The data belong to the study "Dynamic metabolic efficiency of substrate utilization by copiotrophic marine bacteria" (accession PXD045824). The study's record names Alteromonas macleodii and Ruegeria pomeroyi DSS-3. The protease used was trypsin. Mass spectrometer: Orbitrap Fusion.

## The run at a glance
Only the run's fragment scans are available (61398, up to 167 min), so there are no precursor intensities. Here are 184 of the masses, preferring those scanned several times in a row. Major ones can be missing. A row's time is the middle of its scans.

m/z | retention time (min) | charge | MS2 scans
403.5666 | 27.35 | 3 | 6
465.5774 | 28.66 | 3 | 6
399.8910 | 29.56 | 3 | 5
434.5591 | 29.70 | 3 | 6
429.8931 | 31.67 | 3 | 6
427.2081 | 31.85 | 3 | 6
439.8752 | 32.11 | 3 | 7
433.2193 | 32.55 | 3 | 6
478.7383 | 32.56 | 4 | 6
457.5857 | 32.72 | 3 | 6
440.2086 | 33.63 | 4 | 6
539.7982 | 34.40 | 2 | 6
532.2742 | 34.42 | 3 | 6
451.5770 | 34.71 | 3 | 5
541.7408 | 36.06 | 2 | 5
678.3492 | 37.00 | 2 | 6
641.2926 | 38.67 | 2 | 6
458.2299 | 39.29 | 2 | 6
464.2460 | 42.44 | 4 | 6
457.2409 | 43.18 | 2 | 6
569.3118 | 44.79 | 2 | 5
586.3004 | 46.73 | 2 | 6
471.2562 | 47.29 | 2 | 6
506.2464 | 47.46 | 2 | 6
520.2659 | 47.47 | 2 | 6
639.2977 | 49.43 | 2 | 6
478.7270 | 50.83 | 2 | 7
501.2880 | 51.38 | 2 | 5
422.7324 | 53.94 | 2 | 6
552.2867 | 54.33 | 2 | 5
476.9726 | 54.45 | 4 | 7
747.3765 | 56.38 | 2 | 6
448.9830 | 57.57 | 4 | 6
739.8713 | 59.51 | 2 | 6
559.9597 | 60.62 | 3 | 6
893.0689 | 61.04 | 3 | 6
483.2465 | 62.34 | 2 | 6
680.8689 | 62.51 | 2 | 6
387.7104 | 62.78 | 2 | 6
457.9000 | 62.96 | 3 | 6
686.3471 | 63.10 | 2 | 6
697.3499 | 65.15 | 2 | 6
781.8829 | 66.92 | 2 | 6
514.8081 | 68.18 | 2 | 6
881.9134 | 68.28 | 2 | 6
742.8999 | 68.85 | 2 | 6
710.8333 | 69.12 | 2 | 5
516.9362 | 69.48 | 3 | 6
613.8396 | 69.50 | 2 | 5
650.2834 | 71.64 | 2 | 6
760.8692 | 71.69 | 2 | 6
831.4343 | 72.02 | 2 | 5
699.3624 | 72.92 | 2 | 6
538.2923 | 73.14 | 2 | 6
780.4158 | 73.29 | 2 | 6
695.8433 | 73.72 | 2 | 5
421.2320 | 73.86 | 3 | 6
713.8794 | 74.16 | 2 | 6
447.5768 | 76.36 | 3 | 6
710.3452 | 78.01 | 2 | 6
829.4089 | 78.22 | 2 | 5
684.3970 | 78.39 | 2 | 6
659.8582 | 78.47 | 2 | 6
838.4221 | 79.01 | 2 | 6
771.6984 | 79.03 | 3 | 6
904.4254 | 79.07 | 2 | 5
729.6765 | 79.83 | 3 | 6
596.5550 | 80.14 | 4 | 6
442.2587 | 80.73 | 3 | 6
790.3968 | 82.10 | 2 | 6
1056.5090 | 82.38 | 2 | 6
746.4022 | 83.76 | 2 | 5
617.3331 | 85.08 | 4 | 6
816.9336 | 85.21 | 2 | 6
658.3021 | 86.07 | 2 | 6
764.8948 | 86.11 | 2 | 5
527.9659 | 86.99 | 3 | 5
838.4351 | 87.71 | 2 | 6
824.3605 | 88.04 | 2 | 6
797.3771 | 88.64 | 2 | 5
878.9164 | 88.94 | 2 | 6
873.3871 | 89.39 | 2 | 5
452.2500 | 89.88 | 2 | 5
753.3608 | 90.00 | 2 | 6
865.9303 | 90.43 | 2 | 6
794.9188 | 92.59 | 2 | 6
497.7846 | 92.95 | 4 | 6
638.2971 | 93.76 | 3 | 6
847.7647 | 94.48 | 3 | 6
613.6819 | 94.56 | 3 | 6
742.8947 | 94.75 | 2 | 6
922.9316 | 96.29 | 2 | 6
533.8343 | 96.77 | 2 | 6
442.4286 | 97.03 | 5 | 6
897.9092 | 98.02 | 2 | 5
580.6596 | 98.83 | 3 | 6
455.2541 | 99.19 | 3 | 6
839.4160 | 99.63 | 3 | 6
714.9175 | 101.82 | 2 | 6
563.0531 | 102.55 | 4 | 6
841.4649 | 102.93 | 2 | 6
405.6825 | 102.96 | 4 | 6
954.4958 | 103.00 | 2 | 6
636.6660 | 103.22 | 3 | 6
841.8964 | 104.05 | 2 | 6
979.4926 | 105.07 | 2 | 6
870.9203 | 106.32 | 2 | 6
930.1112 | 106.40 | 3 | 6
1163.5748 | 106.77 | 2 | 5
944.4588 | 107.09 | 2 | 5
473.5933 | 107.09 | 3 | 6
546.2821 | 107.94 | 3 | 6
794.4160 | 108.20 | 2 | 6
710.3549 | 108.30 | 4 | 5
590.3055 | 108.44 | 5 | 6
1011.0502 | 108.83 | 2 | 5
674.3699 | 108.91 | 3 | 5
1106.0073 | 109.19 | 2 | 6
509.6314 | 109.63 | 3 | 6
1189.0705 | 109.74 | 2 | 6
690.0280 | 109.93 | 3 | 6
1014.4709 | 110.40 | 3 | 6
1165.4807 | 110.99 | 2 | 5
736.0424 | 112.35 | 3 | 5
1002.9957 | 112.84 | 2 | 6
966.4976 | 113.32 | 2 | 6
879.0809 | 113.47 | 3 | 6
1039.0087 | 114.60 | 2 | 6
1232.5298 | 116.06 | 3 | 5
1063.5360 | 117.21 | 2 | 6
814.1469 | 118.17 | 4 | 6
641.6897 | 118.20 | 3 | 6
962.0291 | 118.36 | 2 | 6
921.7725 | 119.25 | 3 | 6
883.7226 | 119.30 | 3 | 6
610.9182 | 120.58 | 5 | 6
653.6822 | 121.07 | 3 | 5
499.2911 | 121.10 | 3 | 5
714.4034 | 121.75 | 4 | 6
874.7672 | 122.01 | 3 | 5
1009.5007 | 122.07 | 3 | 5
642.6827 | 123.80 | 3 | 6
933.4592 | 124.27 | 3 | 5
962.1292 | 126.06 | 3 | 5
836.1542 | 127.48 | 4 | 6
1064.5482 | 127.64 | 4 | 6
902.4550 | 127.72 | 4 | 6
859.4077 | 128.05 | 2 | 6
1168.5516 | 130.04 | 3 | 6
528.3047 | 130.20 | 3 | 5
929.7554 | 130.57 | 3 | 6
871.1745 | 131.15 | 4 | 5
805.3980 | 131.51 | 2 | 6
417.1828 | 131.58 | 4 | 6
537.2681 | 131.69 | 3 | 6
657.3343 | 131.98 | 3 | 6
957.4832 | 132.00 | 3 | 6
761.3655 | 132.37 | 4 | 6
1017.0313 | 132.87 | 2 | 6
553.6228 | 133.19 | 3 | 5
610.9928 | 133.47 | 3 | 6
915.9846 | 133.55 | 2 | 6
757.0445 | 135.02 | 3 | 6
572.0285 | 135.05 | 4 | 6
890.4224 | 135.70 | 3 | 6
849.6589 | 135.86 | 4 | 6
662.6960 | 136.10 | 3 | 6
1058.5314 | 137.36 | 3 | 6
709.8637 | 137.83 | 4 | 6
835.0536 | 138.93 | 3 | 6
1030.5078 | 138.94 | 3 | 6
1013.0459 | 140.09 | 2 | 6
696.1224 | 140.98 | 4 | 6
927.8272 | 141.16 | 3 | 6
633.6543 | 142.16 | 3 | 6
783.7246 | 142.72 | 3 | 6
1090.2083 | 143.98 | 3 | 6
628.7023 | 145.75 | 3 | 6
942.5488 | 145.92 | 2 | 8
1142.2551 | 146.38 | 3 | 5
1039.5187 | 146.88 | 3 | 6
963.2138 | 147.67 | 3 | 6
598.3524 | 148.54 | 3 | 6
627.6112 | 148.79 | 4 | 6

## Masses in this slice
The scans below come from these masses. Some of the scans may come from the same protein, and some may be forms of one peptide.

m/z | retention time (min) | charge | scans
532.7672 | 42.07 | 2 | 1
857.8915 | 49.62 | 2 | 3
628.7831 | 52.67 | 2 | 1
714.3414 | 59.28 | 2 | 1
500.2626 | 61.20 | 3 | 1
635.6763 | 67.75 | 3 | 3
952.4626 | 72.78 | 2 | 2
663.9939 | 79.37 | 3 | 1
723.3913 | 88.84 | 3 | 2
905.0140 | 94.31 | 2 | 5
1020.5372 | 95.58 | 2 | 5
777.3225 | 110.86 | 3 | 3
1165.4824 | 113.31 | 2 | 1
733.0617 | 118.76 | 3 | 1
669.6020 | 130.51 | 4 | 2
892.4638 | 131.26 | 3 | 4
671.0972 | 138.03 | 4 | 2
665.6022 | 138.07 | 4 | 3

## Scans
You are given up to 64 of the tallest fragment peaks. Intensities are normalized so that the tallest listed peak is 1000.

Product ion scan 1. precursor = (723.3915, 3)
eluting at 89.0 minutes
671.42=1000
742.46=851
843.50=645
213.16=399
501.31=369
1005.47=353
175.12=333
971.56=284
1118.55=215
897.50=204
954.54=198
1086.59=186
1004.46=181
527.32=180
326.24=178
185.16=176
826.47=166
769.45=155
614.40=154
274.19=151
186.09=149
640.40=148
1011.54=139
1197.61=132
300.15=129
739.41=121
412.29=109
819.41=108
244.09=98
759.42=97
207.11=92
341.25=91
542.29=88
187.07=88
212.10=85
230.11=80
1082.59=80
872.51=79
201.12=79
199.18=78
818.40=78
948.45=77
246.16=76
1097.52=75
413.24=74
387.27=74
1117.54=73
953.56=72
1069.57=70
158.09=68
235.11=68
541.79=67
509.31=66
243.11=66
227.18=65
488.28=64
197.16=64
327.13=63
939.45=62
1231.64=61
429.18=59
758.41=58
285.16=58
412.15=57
Ion assignments:
* 175.12 = y1
* 274.19 = y2
* 387.27 = y3
* 501.31 = y4
* 614.40 = y5
* 671.42 = y6
* 742.46 = y7
* 843.50 = y8
* 971.56 = y9
* 1086.59 = y10
* 341.25 = b3
* 412.29 = b4
* 527.32 = b5
* 640.40 = b6
* 769.45 = b7
* 826.47 = b8
* 897.50 = b9
* 1011.54 = b10
* 1082.59 = b11
* 541.79 = b11++
* 1197.61 = b12
* 158.09 = y1-NH3
* 954.54 = y9-NH3
* 509.31 = b5-H2O
* 185.16 = int(VL-CO)
* 186.09 = int(AN)
* 187.07 = int(AD)
* 212.10 = int(QT-H2O)
* 213.16 = int(VL)
* 230.11 = int(QT)
* 243.11 = int(GAN)
* 244.09 = int(DQ)
* 285.16 = int(GIN)
* 300.15 = int(LAD)
* 413.24 = int(LADL)
* 429.18 = int(NADQ)
* 542.29 = b11++ M+1
Match: KVLADLEGANADQTAGINIVR
Estimated confidence: 99%
Not ruled out: none in contention

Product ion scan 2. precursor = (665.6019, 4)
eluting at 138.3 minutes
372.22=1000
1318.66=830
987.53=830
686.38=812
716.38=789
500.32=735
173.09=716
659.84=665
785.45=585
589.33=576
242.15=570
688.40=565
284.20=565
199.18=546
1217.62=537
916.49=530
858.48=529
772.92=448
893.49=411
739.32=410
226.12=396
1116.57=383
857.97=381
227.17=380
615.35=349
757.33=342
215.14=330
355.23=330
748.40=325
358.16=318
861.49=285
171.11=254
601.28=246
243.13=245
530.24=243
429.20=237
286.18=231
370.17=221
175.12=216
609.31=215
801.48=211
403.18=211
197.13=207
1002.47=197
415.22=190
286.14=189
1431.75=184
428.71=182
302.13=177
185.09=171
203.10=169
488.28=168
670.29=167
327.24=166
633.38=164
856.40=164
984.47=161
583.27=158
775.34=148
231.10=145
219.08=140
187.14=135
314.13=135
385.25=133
Ion assignments:
* 372.22 = y3
* 500.32 = y4
* 615.35 = y5
* 686.38 = y6
* 785.45 = y7
* 916.49 = y8
* 987.53 = y9
* 1116.57 = y10
* 1217.62 = y11
* 609.31 = y11++
* 1318.66 = y12
* 659.84 = y12++
* 1431.75 = y13
* 716.38 = y13++
* 772.92 = y14++
* 857.97 = y16++
* 893.49 = y17++
* 173.09 = b2
* 286.18 = b3
* 415.22 = b4
* 530.24 = b5
* 601.28 = b6
* 775.34 = b8
* 1002.47 = b11
* 242.15 = y4-NH3++
* 583.27 = b6-H2O
* 757.33 = b8-H2O
* 856.40 = b9-H2O
* 984.47 = b11-H2O
* 171.11 = int(VA)
* 185.09 = int(TT-H2O)
* 187.14 = int(IT-CO)
* 197.13 = int(IT-H2O)
* 199.18 = int(LL-CO)
* 203.10 = int(TT)
* 215.14 = int(IT)
* 226.12 = int(PQ)
* 227.17 = int(LL)
* 231.10 = int(TE)
* 243.13 = int(LE)
* 284.20 = int(GLL)
* 286.14 = int(VAD)
* 355.23 = int(AGLL)
* 358.16 = int(LED)
* 403.18 = int(TTEA)
* 858.48 = y16++ M+1
Match: TALEDASSVAGLLITTEAMVADKPQK
Estimated confidence: 99%
Not ruled out: none in contention

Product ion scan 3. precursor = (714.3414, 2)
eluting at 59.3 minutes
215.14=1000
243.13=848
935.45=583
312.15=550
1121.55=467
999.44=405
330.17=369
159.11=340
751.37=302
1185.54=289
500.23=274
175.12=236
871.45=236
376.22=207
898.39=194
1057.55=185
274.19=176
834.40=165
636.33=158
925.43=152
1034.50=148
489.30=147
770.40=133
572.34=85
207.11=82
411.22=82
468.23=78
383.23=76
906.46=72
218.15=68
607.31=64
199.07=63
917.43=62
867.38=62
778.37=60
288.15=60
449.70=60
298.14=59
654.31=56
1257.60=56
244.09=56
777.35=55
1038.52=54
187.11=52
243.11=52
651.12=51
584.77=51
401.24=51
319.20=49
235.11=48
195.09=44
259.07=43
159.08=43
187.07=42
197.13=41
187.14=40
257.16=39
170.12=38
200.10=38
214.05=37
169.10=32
Ion assignments:
* 218.15 = y2
* 319.20 = y3
* 376.22 = y4
* 489.30 = y5
* 636.33 = y6
* 751.37 = y7
* 898.39 = y8
* 449.70 = y8++
* 999.44 = y9
* 500.23 = y9++
* 1185.54 = y11
* 243.13 = b2
* 330.17 = b3
* 572.34 = y6-CH4SO
* 834.40 = y8-CH4SO
* 935.45 = y9-CH4SO
* 1121.55 = y11-CH4SO
* 584.77 = y11-NH3++
* 312.15 = b3-H2O
* 411.22 = b4-H2O
* 215.14 = a2
* 159.08 = int(GT)
* 159.11 = int(SV-CO)
* 169.10 = int(SV-H2O)
* 187.11 = int(SV)
* 288.15 = int(SVT)
Match: LESVTM(ox)DM(ox)LGTAK
Estimated confidence: 99%
Not ruled out: none in contention

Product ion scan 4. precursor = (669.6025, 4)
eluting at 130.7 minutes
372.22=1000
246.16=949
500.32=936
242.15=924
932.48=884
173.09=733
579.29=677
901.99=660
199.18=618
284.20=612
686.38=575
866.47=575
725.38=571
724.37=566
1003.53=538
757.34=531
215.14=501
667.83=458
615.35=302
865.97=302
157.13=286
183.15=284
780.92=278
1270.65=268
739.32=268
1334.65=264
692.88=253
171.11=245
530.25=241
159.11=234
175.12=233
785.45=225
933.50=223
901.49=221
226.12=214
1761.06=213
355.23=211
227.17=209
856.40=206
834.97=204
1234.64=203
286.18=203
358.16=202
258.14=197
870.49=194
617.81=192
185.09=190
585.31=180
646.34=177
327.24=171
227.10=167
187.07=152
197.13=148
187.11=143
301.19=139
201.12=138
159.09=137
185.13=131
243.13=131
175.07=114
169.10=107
Compared with scan 2, this peptide measures about 16.00 Da heavier. The peaks in common include scan 2's b2, b3, b5, y3, y4, y5, y6 and y7. Shifted by that mass, divided by the ion's charge: that scan's y8 to 932.48, y9 to 1003.53, y12 to 1334.65, y12++ to 667.83, y13++ to 724.37.
Ion assignments:
* 372.22 = y3
* 500.32 = y4
* 615.35 = y5
* 686.38 = y6
* 785.45 = y7
* 932.48 = y8
* 1003.53 = y9
* 1334.65 = y12
* 667.83 = y12++
* 724.37 = y13++
* 780.92 = y14++
* 865.97 = y16++
* 901.49 = y17++
* 173.09 = b2
* 286.18 = b3
* 530.25 = b5
* 258.14 = y2-NH3
* 242.15 = y4-NH3++
* 757.34 = b8-H2O
* 856.40 = b9-H2O
* 157.13 = int(AL-CO)
* 159.11 = int(SV-CO)
* 169.10 = int(SV-H2O)
* 171.11 = int(VA)
* 175.07 = int(SS)
* 185.13 = int(AL)
* 187.07 = int(DA)
* 187.11 = int(SV)
* 197.13 = int(IT-H2O)
* 199.18 = int(LL-CO)
* 215.14 = int(IT)
* 226.12 = int(PQ)
* 227.17 = int(LL)
* 243.13 = int(LE)
* 284.20 = int(GLL)
* 355.23 = int(AGLL)
* 866.47 = y16++ M+1
Match: TALEDASSVAGLLITTEAM(ox)VADKPQK
Estimated confidence: 99%
Not ruled out: none in contention

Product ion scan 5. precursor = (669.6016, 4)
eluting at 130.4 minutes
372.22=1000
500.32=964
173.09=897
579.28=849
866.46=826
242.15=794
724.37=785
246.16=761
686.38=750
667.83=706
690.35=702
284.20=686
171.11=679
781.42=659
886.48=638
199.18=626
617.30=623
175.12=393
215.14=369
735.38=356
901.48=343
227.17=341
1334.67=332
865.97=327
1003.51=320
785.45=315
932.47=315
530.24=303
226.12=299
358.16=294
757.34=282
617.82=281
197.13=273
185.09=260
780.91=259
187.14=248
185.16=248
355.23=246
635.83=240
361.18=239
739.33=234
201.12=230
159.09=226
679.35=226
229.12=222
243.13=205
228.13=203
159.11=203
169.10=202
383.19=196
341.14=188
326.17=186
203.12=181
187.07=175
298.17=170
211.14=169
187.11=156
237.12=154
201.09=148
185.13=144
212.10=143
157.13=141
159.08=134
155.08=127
The same precursor as scan 4 and at about the same time. Shared peaks include that scan's y8, y9, y12, y12++, y13++, y14++, y16++ and y17++.
Ion assignments:
* 372.22 = y3
* 500.32 = y4
* 686.38 = y6
* 785.45 = y7
* 932.47 = y8
* 1003.51 = y9
* 617.30 = y11++
* 1334.67 = y12
* 667.83 = y12++
* 724.37 = y13++
* 780.91 = y14++
* 865.97 = y16++
* 901.48 = y17++
* 173.09 = b2
* 530.24 = b5
* 242.15 = y4-NH3++
* 635.83 = y12-CH4SO++
* 155.08 = b2-H2O
* 757.34 = b8-H2O
* 228.13 = int(VAG)
* 284.20 = int(GLL)
* 355.23 = int(AGLL)
* 358.16 = int(LED)
Match: TALEDASSVAGLLITTEAM(ox)VADKPQK
Estimated confidence: 99%
Not ruled out: none in contention

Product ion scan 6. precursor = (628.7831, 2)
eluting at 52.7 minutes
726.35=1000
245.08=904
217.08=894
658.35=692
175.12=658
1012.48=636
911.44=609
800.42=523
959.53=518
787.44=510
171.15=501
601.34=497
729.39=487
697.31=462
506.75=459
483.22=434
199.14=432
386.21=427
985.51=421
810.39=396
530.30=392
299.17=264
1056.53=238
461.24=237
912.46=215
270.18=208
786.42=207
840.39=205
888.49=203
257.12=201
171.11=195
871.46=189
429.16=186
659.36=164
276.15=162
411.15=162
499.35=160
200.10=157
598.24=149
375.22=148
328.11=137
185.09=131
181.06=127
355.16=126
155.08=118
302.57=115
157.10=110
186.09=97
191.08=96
Ion assignments:
* 355.16 = y3
* 483.22 = y5
* 598.24 = y6
* 697.31 = y7
* 810.39 = y8
* 911.44 = y9
* 1012.48 = y10
* 506.75 = y10++
* 245.08 = b2
* 328.11 = b3-H2O
* 429.16 = b4-H2O
* 217.08 = a2
* 186.09 = int(GAG)
Match: DETTIVDGAGEK, carrying a sodium ion in place of a proton (+21.982 Da) at an undetermined site
Estimated confidence: 90%
Not ruled out: none in contention

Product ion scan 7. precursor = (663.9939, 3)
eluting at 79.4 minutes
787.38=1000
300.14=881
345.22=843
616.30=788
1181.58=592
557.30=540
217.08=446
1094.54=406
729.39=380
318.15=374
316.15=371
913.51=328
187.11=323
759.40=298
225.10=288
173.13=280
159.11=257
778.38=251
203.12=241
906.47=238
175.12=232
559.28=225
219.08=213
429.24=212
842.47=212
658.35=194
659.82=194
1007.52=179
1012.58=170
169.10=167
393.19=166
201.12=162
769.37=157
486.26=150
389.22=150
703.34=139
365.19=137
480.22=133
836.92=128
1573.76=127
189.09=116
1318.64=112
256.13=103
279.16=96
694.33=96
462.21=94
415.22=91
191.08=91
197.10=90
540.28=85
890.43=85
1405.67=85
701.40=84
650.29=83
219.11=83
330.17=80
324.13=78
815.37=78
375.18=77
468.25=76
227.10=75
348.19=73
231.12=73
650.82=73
Ion assignments:
* 175.12 = y1
* 345.22 = y3
* 557.30 = y5
* 279.16 = y5++
* 658.35 = y6
* 759.40 = y7
* 906.47 = y8
* 1007.52 = y9
* 1094.54 = y10
* 1181.58 = y11
* 1318.64 = y12
* 659.82 = y12++
* 1405.67 = y13
* 703.34 = y13++
* 1573.76 = y15
* 787.38 = y15++
* 836.92 = y16++
* 187.11 = b2
* 318.15 = b3
* 540.28 = y5-NH3
* 650.82 = y12-H2O++
* 694.33 = y13-H2O++
* 778.38 = y15-H2O++
* 169.10 = b2-H2O
* 300.14 = b3-H2O
* 159.11 = a2
* 189.09 = int(ST)
* 191.08 = int(SM-CO)
* 197.10 = int(SH-CO)
* 203.12 = int(MV-CO)
* 219.08 = int(SM)
* 225.10 = int(SH)
* 231.12 = int(MV)
* 256.13 = int(PAS)
* 393.19 = int(PASH)
* 480.22 = int(PASHS)
Match: VSMVPASHSSTFTTPDGLR
Estimated confidence: 99%
Not ruled out: none in contention

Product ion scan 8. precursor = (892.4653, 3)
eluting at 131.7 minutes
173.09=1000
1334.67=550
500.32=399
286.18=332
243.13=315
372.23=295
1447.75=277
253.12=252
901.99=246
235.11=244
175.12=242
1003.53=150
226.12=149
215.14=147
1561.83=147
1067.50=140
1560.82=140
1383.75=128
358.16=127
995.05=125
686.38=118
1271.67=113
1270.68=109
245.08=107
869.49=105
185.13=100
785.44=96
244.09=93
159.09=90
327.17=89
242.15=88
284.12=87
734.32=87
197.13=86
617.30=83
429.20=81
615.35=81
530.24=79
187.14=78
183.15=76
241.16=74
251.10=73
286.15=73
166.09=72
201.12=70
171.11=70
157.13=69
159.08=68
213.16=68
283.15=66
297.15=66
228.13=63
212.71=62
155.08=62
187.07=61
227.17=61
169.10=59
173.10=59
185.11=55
The same neutral mass as scan 5, in a different charge state. Recurring here: that scan's b5, y3, y4, y6, y7, y9, y11++ and y12.
Ion assignments:
* 372.23 = y3
* 500.32 = y4
* 615.35 = y5
* 686.38 = y6
* 785.44 = y7
* 1003.53 = y9
* 617.30 = y11++
* 1334.67 = y12
* 1447.75 = y13
* 1560.82 = y14
* 173.09 = b2
* 286.18 = b3
* 530.24 = b5
* 242.15 = y4-NH3++
* 1383.75 = y13-CH4SO
* 155.08 = b2-H2O
* 157.13 = int(AL-CO)
* 159.08 = int(AS)
* 171.11 = int(VA)
* 185.13 = int(AL)
* 187.07 = int(DA)
* 187.14 = int(IT-CO)
* 197.13 = int(IT-H2O)
* 215.14 = int(IT)
* 226.12 = int(PQ)
* 227.17 = int(LL)
* 228.13 = int(VAG)
* 243.13 = int(LE)
* 245.08 = int(ED)
* 358.16 = int(LED)
* 429.20 = int(ALED)
* 1561.83 = y14 M+1
Match: TALEDASSVAGLLITTEAM(ox)VADKPQK
Estimated confidence: 99%
Not ruled out: none in contention

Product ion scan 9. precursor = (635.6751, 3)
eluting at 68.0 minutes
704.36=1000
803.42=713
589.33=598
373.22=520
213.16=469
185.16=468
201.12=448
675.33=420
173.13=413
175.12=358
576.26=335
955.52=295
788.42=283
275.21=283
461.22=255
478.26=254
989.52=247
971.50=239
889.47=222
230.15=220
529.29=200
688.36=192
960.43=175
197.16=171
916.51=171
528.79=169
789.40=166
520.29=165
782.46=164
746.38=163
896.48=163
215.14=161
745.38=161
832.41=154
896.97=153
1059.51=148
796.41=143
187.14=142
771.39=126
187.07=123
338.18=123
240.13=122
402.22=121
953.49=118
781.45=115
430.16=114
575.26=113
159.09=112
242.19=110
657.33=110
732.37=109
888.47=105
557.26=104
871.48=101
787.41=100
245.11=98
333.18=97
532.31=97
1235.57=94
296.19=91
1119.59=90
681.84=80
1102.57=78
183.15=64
Ion assignments: none made
Match: unknown

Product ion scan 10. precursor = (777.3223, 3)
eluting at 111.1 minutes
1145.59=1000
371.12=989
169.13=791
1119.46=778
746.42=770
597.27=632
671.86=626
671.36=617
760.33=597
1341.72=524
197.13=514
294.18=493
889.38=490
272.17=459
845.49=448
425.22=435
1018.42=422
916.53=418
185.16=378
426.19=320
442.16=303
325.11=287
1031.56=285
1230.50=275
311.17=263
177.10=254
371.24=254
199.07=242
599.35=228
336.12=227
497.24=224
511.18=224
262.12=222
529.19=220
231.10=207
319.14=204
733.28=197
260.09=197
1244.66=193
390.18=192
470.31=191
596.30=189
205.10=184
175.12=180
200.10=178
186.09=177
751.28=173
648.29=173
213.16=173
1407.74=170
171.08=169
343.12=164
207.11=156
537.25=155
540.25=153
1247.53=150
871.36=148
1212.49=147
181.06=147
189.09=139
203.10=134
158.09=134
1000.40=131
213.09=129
Ion assignments:
* 294.18 = y2
* 425.22 = y3
* 540.25 = y4
* 597.27 = y5
* 760.33 = y6
* 889.38 = y7
* 1018.42 = y8
* 1119.46 = y9
* 1247.53 = y10
* 751.28 = b8
* 871.36 = y7-H2O
* 1000.40 = y8-H2O
* 1230.50 = y10-NH3
* 199.07 = b2-H2O
* 371.12 = b4-H2O
* 442.16 = b5-H2O
* 529.19 = b6-H2O
* 733.28 = b8-H2O
* 189.09 = a2
* 260.09 = int(SGD)
* 319.14 = int(GFN)
* 336.12 = int(YGD)
* 390.18 = int(GFNA)
Match: ESGDASFGFNAQTEEYGDMFK
Estimated confidence: 99%
Not ruled out: none in contention
Likely co-fragmented peptide: VLPVNDAVFEVVPR [z=2] - y1 175.12, b2 213.16, y2 272.17, y3 371.24, y4 470.31, y5 599.35, y6 746.42, y7 845.49, y8 916.53, y9 1031.56, y10 1145.59, y11 1244.66, y12 1341.72

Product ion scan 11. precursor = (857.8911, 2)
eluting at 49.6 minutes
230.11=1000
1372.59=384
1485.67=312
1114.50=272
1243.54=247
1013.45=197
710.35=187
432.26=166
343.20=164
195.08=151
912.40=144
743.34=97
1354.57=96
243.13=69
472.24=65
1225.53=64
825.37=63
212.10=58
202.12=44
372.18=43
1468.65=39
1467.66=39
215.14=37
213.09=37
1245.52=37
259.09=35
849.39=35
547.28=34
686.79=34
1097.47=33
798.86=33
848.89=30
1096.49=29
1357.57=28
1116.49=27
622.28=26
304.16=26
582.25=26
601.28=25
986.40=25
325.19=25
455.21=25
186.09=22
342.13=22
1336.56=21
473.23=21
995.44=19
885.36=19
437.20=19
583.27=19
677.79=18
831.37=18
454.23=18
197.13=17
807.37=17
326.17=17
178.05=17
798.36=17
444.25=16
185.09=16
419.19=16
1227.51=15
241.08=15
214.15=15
Ion assignments:
* 432.26 = y3
* 547.28 = y4
* 710.35 = y5
* 825.37 = y6
* 912.40 = y7
* 1013.45 = y8
* 1114.50 = y9
* 1243.54 = y10
* 622.28 = y10++
* 1372.59 = y11
* 686.79 = y11++
* 1485.67 = y12
* 743.34 = y12++
* 807.37 = y13++
* 230.11 = b2
* 343.20 = b3
* 472.24 = b4
* 601.28 = b5
* 995.44 = y8-H2O
* 1096.49 = y9-H2O
* 1097.47 = y9-NH3
* 1225.53 = y10-H2O
* 1354.57 = y11-H2O
* 677.79 = y11-H2O++
* 1467.66 = y12-H2O
* 1468.65 = y12-NH3
* 798.36 = y13-H2O++
* 798.86 = y13-NH3++
* 212.10 = b2-H2O
* 213.09 = b2-NH3
* 325.19 = b3-H2O
* 326.17 = b3-NH3
* 454.23 = b4-H2O
* 455.21 = b4-NH3
* 583.27 = b5-H2O
* 202.12 = a2
* 444.25 = a4
* 848.89 = parent-H2O++
* 215.14 = int(IE-CO)
* 241.08 = int(EE-H2O)
* 243.13 = int(IE)
* 259.09 = int(EE)
* 372.18 = int(IEE)
* 849.39 = parent-H2O++ M+1
Match: TQIEETTSDYDREK
Estimated confidence: 99%
Not ruled out: none in contention

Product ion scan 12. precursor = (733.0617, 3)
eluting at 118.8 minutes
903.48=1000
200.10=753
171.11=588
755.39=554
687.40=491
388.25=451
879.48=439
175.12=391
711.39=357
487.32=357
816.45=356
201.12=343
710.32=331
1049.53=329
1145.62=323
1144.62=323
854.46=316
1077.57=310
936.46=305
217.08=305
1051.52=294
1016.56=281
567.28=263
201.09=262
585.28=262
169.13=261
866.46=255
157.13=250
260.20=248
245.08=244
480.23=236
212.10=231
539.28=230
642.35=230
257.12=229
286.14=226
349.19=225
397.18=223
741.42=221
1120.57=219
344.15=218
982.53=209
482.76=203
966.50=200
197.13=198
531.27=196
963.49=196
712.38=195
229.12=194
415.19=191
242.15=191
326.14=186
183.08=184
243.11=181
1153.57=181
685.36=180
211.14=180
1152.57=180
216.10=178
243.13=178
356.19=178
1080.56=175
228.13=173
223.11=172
Ion assignments:
* 260.20 = y2
* 388.25 = y4
* 487.32 = y5
* 687.40 = y7
* 816.45 = y8
* 903.48 = y9
* 1016.56 = y10
* 1144.62 = y12
* 171.11 = b2
* 585.28 = b6
* 755.39 = b8
* 854.46 = b9
* 567.28 = b6-H2O
* 228.13 = int(VGA)
* 242.15 = int(AVA)
* 257.12 = int(AQG)
* 286.14 = int(GLD)
* 356.19 = int(VAQG)
* 1145.62 = y12 M+1
Match: VAEGLDVAVAQGALSEAEVGALK
Estimated confidence: 99%
Not ruled out: none in contention
Likely co-fragmented peptide: AGNTALEEVVMAMK [z=2] - b3 243.11, y3 349.19, y4 480.23, y9 1049.53, y10 1120.57

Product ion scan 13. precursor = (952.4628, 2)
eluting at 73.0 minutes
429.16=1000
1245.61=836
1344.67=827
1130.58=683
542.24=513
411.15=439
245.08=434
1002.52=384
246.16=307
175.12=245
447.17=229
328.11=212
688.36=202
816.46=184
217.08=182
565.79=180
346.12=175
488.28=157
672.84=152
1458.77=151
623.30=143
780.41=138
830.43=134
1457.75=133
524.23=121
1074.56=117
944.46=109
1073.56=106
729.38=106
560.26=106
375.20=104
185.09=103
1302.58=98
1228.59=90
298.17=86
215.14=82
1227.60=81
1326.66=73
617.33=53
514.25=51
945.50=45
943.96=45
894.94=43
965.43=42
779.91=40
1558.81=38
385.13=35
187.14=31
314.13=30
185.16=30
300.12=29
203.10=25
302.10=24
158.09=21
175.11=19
Relative to scan 6, the neutral mass is about 647.36 Da heavier. Recurring here: that scan's b2. Shifted by that mass: that scan's y3 to 1002.52 (y9 here), y5 to 1130.58 (y11 here), y6 to 1245.61 (y12 here), y7 to 1344.67 (y13 here), y8 to 1457.75 (y14 here).
Ion assignments:
* 175.12 = y1
* 246.16 = y2
* 375.20 = y3
* 488.28 = y4
* 617.33 = y5
* 688.36 = y6
* 816.46 = y7
* 945.50 = y8
* 1002.52 = y9
* 1073.56 = y10
* 1130.58 = y11
* 565.79 = y11++
* 1245.61 = y12
* 623.30 = y12++
* 1344.67 = y13
* 672.84 = y13++
* 1457.75 = y14
* 729.38 = y14++
* 1558.81 = y15
* 779.91 = y15++
* 830.43 = y16++
* 894.94 = y17++
* 245.08 = b2
* 346.12 = b3
* 447.17 = b4
* 560.26 = b5
* 158.09 = y1-NH3
* 1227.60 = y12-H2O
* 1228.59 = y12-NH3
* 1326.66 = y13-H2O
* 328.11 = b3-H2O
* 429.16 = b4-H2O
* 542.24 = b5-H2O
* 217.08 = a2
* 943.96 = parent-NH3++
* 175.11 = int(TT-CO)
* 185.09 = int(TT-H2O)
* 187.14 = int(TI-CO)
* 203.10 = int(TT)
* 215.14 = int(TI)
* 1074.56 = y10 M+1
* 1458.77 = y14 M+1
Match: DETTIVDGAGEKAEIEAR
Estimated confidence: 99%
Not ruled out: none in contention

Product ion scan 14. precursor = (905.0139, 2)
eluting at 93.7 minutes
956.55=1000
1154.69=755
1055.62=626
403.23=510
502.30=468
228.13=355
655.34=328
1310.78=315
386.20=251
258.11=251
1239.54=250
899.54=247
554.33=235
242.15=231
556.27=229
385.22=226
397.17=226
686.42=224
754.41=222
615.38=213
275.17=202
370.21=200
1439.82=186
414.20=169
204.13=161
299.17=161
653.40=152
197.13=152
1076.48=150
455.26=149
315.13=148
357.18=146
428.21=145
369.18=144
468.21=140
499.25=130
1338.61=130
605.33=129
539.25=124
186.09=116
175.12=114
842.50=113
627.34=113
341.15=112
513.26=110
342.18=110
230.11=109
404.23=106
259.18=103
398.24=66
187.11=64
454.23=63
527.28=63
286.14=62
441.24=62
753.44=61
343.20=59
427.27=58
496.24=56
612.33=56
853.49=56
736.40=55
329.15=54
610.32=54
Ion assignments:
* 204.13 = y2
* 275.17 = y3
* 403.23 = y4
* 502.30 = y5
* 615.38 = y6
* 686.42 = y7
* 842.50 = y9
* 899.54 = y10
* 956.55 = y11
* 1055.62 = y12
* 1154.69 = y13
* 1310.78 = y15
* 1439.82 = y16
* 242.15 = b3
* 370.21 = b4
* 499.25 = b5
* 556.27 = b6
* 655.34 = b7
* 754.41 = b8
* 853.49 = b9
* 187.11 = y2-NH3
* 385.22 = y4-H2O
* 386.20 = y4-NH3
* 539.25 = b6-NH3
* 736.40 = b8-H2O
* 627.34 = a7
* 228.13 = int(VQ)
* 230.11 = int(QE-CO)
* 258.11 = int(QE)
* 286.14 = int(EGV)
* 299.17 = int(AVQ)
* 315.13 = int(QEG)
* 357.18 = int(VQE)
* 414.20 = int(VQEG)
* 428.21 = int(AVQE)
Match: AAVQEGVVVGGGVALVQAGK
Estimated confidence: 99%
Not ruled out: none in contention

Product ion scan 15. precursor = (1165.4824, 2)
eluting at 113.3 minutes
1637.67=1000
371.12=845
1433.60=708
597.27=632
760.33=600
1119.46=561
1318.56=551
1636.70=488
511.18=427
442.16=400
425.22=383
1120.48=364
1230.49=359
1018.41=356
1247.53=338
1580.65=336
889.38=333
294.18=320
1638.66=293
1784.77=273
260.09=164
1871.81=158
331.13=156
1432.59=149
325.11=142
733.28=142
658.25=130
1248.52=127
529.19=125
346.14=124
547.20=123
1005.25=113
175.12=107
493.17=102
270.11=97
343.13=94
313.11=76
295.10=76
Same neutral mass as scan 10, in a different charge state, but 2 min later. Recurring here: that scan's y2, y3, y5, y6, y7, y8, y9 and y10.
Ion assignments:
* 294.18 = y2
* 425.22 = y3
* 597.27 = y5
* 760.33 = y6
* 889.38 = y7
* 1018.41 = y8
* 1119.46 = y9
* 1247.53 = y10
* 1318.56 = y11
* 1432.59 = y12
* 1636.70 = y14
* 547.20 = b6
* 1230.49 = y10-NH3
* 371.12 = b4-H2O
* 442.16 = b5-H2O
* 529.19 = b6-H2O
* 733.28 = b8-H2O
* 260.09 = int(SGD)
* 331.13 = int(SGDA)
Match: ESGDASFGFNAQTEEYGDMFK
Estimated confidence: 99%
Not ruled out: none in contention

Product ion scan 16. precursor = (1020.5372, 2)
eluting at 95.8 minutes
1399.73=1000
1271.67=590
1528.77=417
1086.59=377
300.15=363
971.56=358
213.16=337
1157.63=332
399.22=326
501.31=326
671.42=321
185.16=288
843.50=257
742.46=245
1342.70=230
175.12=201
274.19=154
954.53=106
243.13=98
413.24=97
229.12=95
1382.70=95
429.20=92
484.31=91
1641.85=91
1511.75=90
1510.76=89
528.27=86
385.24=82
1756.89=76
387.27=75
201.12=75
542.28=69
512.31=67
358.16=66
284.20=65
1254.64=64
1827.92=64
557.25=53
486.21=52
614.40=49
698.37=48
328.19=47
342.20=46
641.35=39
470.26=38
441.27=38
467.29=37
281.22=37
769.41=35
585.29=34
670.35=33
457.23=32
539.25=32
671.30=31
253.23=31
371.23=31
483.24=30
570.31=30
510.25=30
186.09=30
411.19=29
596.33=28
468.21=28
Compared with scan 1, the neutral mass is about 128.09 Da lighter. The peaks in common include scan 1's y3, y4, y5, y6, y7, y8, y9 and y10. Shifted by that mass: that scan's b3 to 213.16 (b2 here), b4 to 284.20 (b3 here), b5 to 399.22 (b4 here), b6 to 512.31 (b5 here), b7 to 641.35 (b6 here).
Ion assignments:
* 175.12 = y1
* 274.19 = y2
* 387.27 = y3
* 501.31 = y4
* 614.40 = y5
* 671.42 = y6
* 742.46 = y7
* 843.50 = y8
* 971.56 = y9
* 1086.59 = y10
* 1157.63 = y11
* 1271.67 = y12
* 1342.70 = y13
* 1399.73 = y14
* 1528.77 = y15
* 1641.85 = y16
* 1756.89 = y17
* 1827.92 = y18
* 213.16 = b2
* 284.20 = b3
* 399.22 = b4
* 512.31 = b5
* 641.35 = b6
* 698.37 = b7
* 769.41 = b8
* 954.53 = y9-NH3
* 570.31 = y11-H2O++
* 1254.64 = y12-NH3
* 1382.70 = y14-NH3
* 1510.76 = y15-H2O
* 1511.75 = y15-NH3
* 185.16 = a2
* 371.23 = a4
* 484.31 = a5
* 186.09 = int(AN)
* 201.12 = int(DL-CO)
* 229.12 = int(DL)
* 243.13 = int(LE)
* 300.15 = int(LAD)
* 358.16 = int(DLE)
* 413.24 = int(LADL)
* 429.20 = int(ADLE)
Match: VLADLEGANADQTAGINIVR
Estimated confidence: 99%
Not ruled out: none in contention

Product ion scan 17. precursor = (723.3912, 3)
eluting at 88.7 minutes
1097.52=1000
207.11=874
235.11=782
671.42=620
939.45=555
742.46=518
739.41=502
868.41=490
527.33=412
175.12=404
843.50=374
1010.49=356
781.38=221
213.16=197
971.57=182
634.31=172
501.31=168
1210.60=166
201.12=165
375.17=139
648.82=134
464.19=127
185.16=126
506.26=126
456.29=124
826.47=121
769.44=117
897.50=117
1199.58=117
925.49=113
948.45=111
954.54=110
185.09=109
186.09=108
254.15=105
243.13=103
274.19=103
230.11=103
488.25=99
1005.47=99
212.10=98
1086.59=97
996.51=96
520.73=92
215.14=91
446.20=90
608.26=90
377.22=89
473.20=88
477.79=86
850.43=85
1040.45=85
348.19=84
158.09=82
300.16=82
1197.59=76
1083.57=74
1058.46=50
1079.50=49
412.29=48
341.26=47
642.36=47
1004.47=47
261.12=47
Same precursor as scan 1 and at about the same time. Recurring here: that scan's y1, y2, y4, y6, y7, y8, y9 and y10.
Ion assignments:
* 175.12 = y1
* 274.19 = y2
* 501.31 = y4
* 671.42 = y6
* 742.46 = y7
* 843.50 = y8
* 971.57 = y9
* 1086.59 = y10
* 341.26 = b3
* 412.29 = b4
* 769.44 = b7
* 826.47 = b8
* 897.50 = b9
* 1197.59 = b12
* 158.09 = y1-NH3
* 954.54 = y9-NH3
* 212.10 = int(TAG-H2O)
* 230.11 = int(TAG)
* 300.16 = int(LAD)
Match: KVLADLEGANADQTAGINIVR
Estimated confidence: 99%
Not ruled out: none in contention

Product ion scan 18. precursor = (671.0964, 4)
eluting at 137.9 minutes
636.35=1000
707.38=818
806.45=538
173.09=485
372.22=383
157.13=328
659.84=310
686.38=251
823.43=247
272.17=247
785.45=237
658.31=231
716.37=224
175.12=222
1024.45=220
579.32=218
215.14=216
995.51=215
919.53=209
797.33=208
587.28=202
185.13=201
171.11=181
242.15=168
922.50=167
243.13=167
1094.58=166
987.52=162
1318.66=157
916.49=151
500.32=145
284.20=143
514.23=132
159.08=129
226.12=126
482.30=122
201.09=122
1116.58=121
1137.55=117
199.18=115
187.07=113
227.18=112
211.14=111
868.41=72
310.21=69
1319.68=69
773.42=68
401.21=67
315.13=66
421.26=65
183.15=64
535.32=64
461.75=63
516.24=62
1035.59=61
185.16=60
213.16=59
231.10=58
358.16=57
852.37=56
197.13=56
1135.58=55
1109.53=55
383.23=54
Compared with scan 2, the neutral mass is about 21.98 Da heavier. Shared peaks include scan 2's y6, y7, y8, y9, y10, y12, y12++ and y13++. Moved by the same mass: scan 2's b8 to 797.33, b11 to 1024.45.
Ion assignments:
* 372.22 = y3
* 500.32 = y4
* 686.38 = y6
* 785.45 = y7
* 916.49 = y8
* 987.52 = y9
* 1116.58 = y10
* 1318.66 = y12
* 659.84 = y12++
* 716.37 = y13++
* 173.09 = b2
* 797.33 = b8
* 1024.45 = b11
* 1137.55 = b12
* 242.15 = y4-NH3++
* 707.38 = y13-H2O++
* 284.20 = int(GLL)
Match: TALEDASSVAGLLITTEAMVADKPQK and a sodium ion in place of a proton (+21.982 Da), position not fixed by the fragments
Estimated confidence: 90%
Not ruled out: none in contention

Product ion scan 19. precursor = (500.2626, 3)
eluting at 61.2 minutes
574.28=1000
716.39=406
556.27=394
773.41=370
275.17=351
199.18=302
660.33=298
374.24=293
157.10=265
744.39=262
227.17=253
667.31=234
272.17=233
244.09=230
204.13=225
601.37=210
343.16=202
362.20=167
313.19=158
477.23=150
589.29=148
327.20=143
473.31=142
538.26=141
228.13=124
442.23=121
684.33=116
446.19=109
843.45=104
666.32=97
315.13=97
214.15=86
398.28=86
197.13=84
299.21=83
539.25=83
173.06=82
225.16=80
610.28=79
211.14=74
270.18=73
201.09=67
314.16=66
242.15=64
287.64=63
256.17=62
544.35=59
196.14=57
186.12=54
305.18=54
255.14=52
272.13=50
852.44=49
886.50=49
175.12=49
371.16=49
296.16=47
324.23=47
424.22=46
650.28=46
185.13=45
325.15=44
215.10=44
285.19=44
Ion assignments:
* 204.13 = y2
* 275.17 = y3
* 374.24 = y4
* 473.31 = y5
* 544.35 = y6
* 601.37 = y7
* 716.39 = y8
* 242.15 = b2
* 313.19 = b3
* 442.23 = b4
* 556.27 = b5
* 684.33 = b7
* 186.12 = y2-H2O
* 296.16 = b3-NH3
* 424.22 = b4-H2O
* 538.26 = b5-H2O
* 610.28 = b6-NH3
* 666.32 = b7-H2O
* 214.15 = a2
* 285.19 = a3
* 228.13 = int(AGV)
* 244.09 = int(DGA)
* 270.18 = int(AVV)
* 272.13 = int(GVD)
* 315.13 = int(AEN)
* 327.20 = int(GAVV)
* 343.16 = int(AGVD)
Match: QIAENAGVDGAVVAGK
Estimated confidence: 90%
Not ruled out: none in contention

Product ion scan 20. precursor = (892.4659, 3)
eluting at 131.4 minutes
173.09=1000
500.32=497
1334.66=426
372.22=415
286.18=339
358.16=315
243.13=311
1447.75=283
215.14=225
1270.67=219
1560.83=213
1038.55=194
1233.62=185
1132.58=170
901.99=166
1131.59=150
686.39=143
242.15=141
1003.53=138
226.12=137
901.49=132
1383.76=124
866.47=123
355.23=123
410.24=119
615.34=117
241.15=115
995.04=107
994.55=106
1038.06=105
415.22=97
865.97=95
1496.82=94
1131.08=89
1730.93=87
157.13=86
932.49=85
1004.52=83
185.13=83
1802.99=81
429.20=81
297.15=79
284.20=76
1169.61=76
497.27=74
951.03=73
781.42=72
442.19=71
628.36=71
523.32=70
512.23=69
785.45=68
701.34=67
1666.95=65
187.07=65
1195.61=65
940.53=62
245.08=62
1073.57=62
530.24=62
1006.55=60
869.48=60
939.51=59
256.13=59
Same neutral mass as scan 5, at another charge. The peaks in common include scan 5's y4, y6, y7, y8, y9, y12, y16++ and y17++.
Ion assignments:
* 372.22 = y3
* 500.32 = y4
* 615.34 = y5
* 686.39 = y6
* 785.45 = y7
* 932.49 = y8
* 1003.53 = y9
* 1132.58 = y10
* 1233.62 = y11
* 1334.66 = y12
* 1447.75 = y13
* 1560.83 = y14
* 1730.93 = y16
* 865.97 = y16++
* 901.49 = y17++
* 951.03 = y18++
* 994.55 = y19++
* 1038.06 = y20++
* 1073.57 = y21++
* 1131.08 = y22++
* 1195.61 = y23++
* 173.09 = b2
* 286.18 = b3
* 415.22 = b4
* 530.24 = b5
* 242.15 = y4-NH3++
* 1169.61 = y11-CH4SO
* 1270.67 = y12-CH4SO
* 1383.76 = y13-CH4SO
* 1666.95 = y16-CH4SO
* 512.23 = b5-H2O
* 157.13 = int(AL-CO)
* 185.13 = int(AL)
* 187.07 = int(DA)
* 215.14 = int(IT)
* 226.12 = int(PQ)
* 243.13 = int(LE)
* 245.08 = int(ED)
* 284.20 = int(GLL)
* 355.23 = int(AGLL)
* 358.16 = int(LED)
* 429.20 = int(ALED)
* 866.47 = y16++ M+1
* 1131.59 = y22++ M+1
Match: TALEDASSVAGLLITTEAM(ox)VADKPQK
Estimated confidence: 99%
Not ruled out: none in contention

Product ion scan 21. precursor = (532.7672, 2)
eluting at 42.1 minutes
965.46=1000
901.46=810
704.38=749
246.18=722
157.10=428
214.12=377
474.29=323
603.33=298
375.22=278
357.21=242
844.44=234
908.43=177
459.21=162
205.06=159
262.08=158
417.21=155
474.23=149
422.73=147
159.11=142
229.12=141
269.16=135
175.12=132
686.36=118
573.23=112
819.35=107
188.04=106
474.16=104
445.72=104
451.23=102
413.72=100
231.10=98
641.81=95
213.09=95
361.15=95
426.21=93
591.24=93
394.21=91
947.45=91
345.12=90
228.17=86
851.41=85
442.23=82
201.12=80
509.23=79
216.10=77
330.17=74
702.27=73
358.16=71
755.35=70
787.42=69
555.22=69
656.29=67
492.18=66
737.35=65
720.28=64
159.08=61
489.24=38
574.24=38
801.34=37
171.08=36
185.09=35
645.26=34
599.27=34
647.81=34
Ion assignments:
* 246.18 = y2
* 375.22 = y3
* 474.29 = y4
* 603.33 = y5
* 704.38 = y6
* 851.41 = y7
* 426.21 = y7++
* 908.43 = y8
* 965.46 = y9
* 157.10 = b2
* 214.12 = b3
* 361.15 = b4
* 591.24 = b6
* 819.35 = b8
* 228.17 = y2-H2O
* 357.21 = y3-H2O
* 686.36 = y6-H2O
* 787.42 = y7-CH4SO
* 394.21 = y7-CH4SO++
* 417.21 = y7-H2O++
* 844.44 = y8-CH4SO
* 445.72 = y8-H2O++
* 901.46 = y9-CH4SO
* 947.45 = y9-H2O
* 474.23 = y9-H2O++
* 573.23 = b6-H2O
* 755.35 = b8-CH4SO
* 801.34 = b8-H2O
* 201.12 = int(EV-CO)
* 205.06 = int(GM(ox))
* 213.09 = int(TE-H2O)
* 229.12 = int(EV)
* 231.10 = int(TE)
* 262.08 = int(GGM(ox))
* 330.17 = int(TEV)
* 358.16 = int(EVE)
* 459.21 = int(TEVE)
Match: VGGM(ox)TEVEVK
Estimated confidence: 99%
Not ruled out: none in contention

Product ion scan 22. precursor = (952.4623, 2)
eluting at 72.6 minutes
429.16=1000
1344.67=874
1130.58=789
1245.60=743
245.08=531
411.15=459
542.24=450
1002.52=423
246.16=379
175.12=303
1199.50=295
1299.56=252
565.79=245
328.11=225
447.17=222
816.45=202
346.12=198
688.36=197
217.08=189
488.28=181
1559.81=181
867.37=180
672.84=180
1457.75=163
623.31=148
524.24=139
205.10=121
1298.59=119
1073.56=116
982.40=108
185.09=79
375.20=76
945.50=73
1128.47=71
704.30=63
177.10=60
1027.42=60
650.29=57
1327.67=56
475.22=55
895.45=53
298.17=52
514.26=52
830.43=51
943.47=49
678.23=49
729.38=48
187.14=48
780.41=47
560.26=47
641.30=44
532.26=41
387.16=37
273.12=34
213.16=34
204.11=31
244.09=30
The same precursor as scan 13 and at about the same time. The peaks in common include scan 13's y11++, y12, y12++, y13, y13++, y14, y14++ and y16++.
Ion assignments:
* 175.12 = y1
* 246.16 = y2
* 375.20 = y3
* 488.28 = y4
* 688.36 = y6
* 816.45 = y7
* 945.50 = y8
* 1002.52 = y9
* 1073.56 = y10
* 1130.58 = y11
* 565.79 = y11++
* 1245.60 = y12
* 623.31 = y12++
* 1344.67 = y13
* 672.84 = y13++
* 1457.75 = y14
* 729.38 = y14++
* 830.43 = y16++
* 245.08 = b2
* 346.12 = b3
* 447.17 = b4
* 560.26 = b5
* 328.11 = b3-H2O
* 429.16 = b4-H2O
* 542.24 = b5-H2O
* 217.08 = a2
* 532.26 = a5
* 943.47 = parent-H2O++
* 213.16 = int(IV)
* 244.09 = int(DGA)
Match: DETTIVDGAGEKAEIEAR
Estimated confidence: 99%
Not ruled out: none in contention

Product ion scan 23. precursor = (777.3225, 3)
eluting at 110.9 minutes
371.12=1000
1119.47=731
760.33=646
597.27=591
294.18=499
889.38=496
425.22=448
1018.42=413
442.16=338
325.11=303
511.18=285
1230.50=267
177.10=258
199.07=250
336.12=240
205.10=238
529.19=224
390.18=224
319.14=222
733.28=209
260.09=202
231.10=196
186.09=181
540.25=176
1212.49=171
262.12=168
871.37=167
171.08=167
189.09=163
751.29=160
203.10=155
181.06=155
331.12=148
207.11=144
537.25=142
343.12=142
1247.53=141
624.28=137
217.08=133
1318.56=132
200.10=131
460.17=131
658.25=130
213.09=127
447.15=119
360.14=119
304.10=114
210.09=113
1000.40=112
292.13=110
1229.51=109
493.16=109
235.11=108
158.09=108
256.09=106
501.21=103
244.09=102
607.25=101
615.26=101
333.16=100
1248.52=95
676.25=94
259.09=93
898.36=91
The same precursor as scan 10 and at about the same time. Recurring here: scan 10's y3, y4, y5, y6, y7, y8, y9 and y10.
Ion assignments:
* 294.18 = y2
* 425.22 = y3
* 540.25 = y4
* 597.27 = y5
* 760.33 = y6
* 889.38 = y7
* 1018.42 = y8
* 1119.47 = y9
* 1247.53 = y10
* 1318.56 = y11
* 217.08 = b2
* 460.17 = b5
* 751.29 = b8
* 898.36 = b9
* 871.37 = y7-H2O
* 1000.40 = y8-H2O
* 1229.51 = y10-H2O
* 1230.50 = y10-NH3
* 615.26 = y10-H2O++
* 199.07 = b2-H2O
* 256.09 = b3-H2O
* 371.12 = b4-H2O
* 442.16 = b5-H2O
* 529.19 = b6-H2O
* 676.25 = b7-H2O
* 733.28 = b8-H2O
* 189.09 = a2
* 158.09 = int(NA-CO)
* 177.10 = int(FG-CO)
* 186.09 = int(NA)
* 200.10 = int(AQ)
* 203.10 = int(TE-CO)
* 205.10 = int(FG)
* 207.11 = int(SF-CO)
* 213.09 = int(TE-H2O)
* 231.10 = int(TE)
* 235.11 = int(SF)
* 244.09 = int(GDA)
* 259.09 = int(EE)
* 260.09 = int(SGD)
* 262.12 = int(FN)
* 292.13 = int(SFG)
* 304.10 = int(GDM)
* 319.14 = int(GFN)
* 331.12 = int(SGDA)
* 333.16 = int(FNA)
* 336.12 = int(YGD)
* 360.14 = int(TEE)
* 390.18 = int(GFNA)
Match: ESGDASFGFNAQTEEYGDMFK
Estimated confidence: 99%
Not ruled out: none in contention

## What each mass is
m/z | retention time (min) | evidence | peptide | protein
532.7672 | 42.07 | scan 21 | VGGM(ox)TEVEVK | groEL
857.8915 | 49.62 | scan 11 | TQIEETTSDYDREK | groEL
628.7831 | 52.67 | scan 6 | DETTIVDGAGEK + a sodium ion in place of a proton (+21.982 Da) (site open) | groEL
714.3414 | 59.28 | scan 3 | LESVTM(ox)DM(ox)LGTAK | groEL
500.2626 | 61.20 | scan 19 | QIAENAGVDGAVVAGK | groEL
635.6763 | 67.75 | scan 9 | unassigned | -
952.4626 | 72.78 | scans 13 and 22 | DETTIVDGAGEKAEIEAR | groEL
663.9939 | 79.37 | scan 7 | VSMVPASHSSTFTTPDGLR | SPO2976
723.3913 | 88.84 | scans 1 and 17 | KVLADLEGANADQTAGINIVR | groEL
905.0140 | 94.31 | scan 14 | AAVQEGVVVGGGVALVQAGK | groEL
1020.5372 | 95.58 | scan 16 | VLADLEGANADQTAGINIVR | groEL
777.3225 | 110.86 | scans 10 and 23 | ESGDASFGFNAQTEEYGDMFK | groEL
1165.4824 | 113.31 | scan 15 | ESGDASFGFNAQTEEYGDMFK | groEL
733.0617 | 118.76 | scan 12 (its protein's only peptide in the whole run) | VAEGLDVAVAQGALSEAEVGALK | pstC (rests on one peptide)
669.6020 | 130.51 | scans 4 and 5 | TALEDASSVAGLLITTEAM(ox)VADKPQK | groEL
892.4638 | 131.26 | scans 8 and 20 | TALEDASSVAGLLITTEAM(ox)VADKPQK | groEL
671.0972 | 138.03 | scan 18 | TALEDASSVAGLLITTEAMVADKPQK plus a sodium ion in place of a proton (+21.982 Da), site not determined | groEL
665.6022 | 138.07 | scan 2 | TALEDASSVAGLLITTEAMVADKPQK | groEL

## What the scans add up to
- Scans 1, 2, 3, 4, 5, 6, 8, 10, 11, 13, 14, 15, 16, 17, 18, 19, 20, 21, 22 and 23: 11 peptides of Chaperonin GroEL (groEL, Q5LV15). These scans cover residues 309-321, 328-345, 351-364, 381-390, 405-444, 453-468, 471-491 and 503-528 of its 546 residues.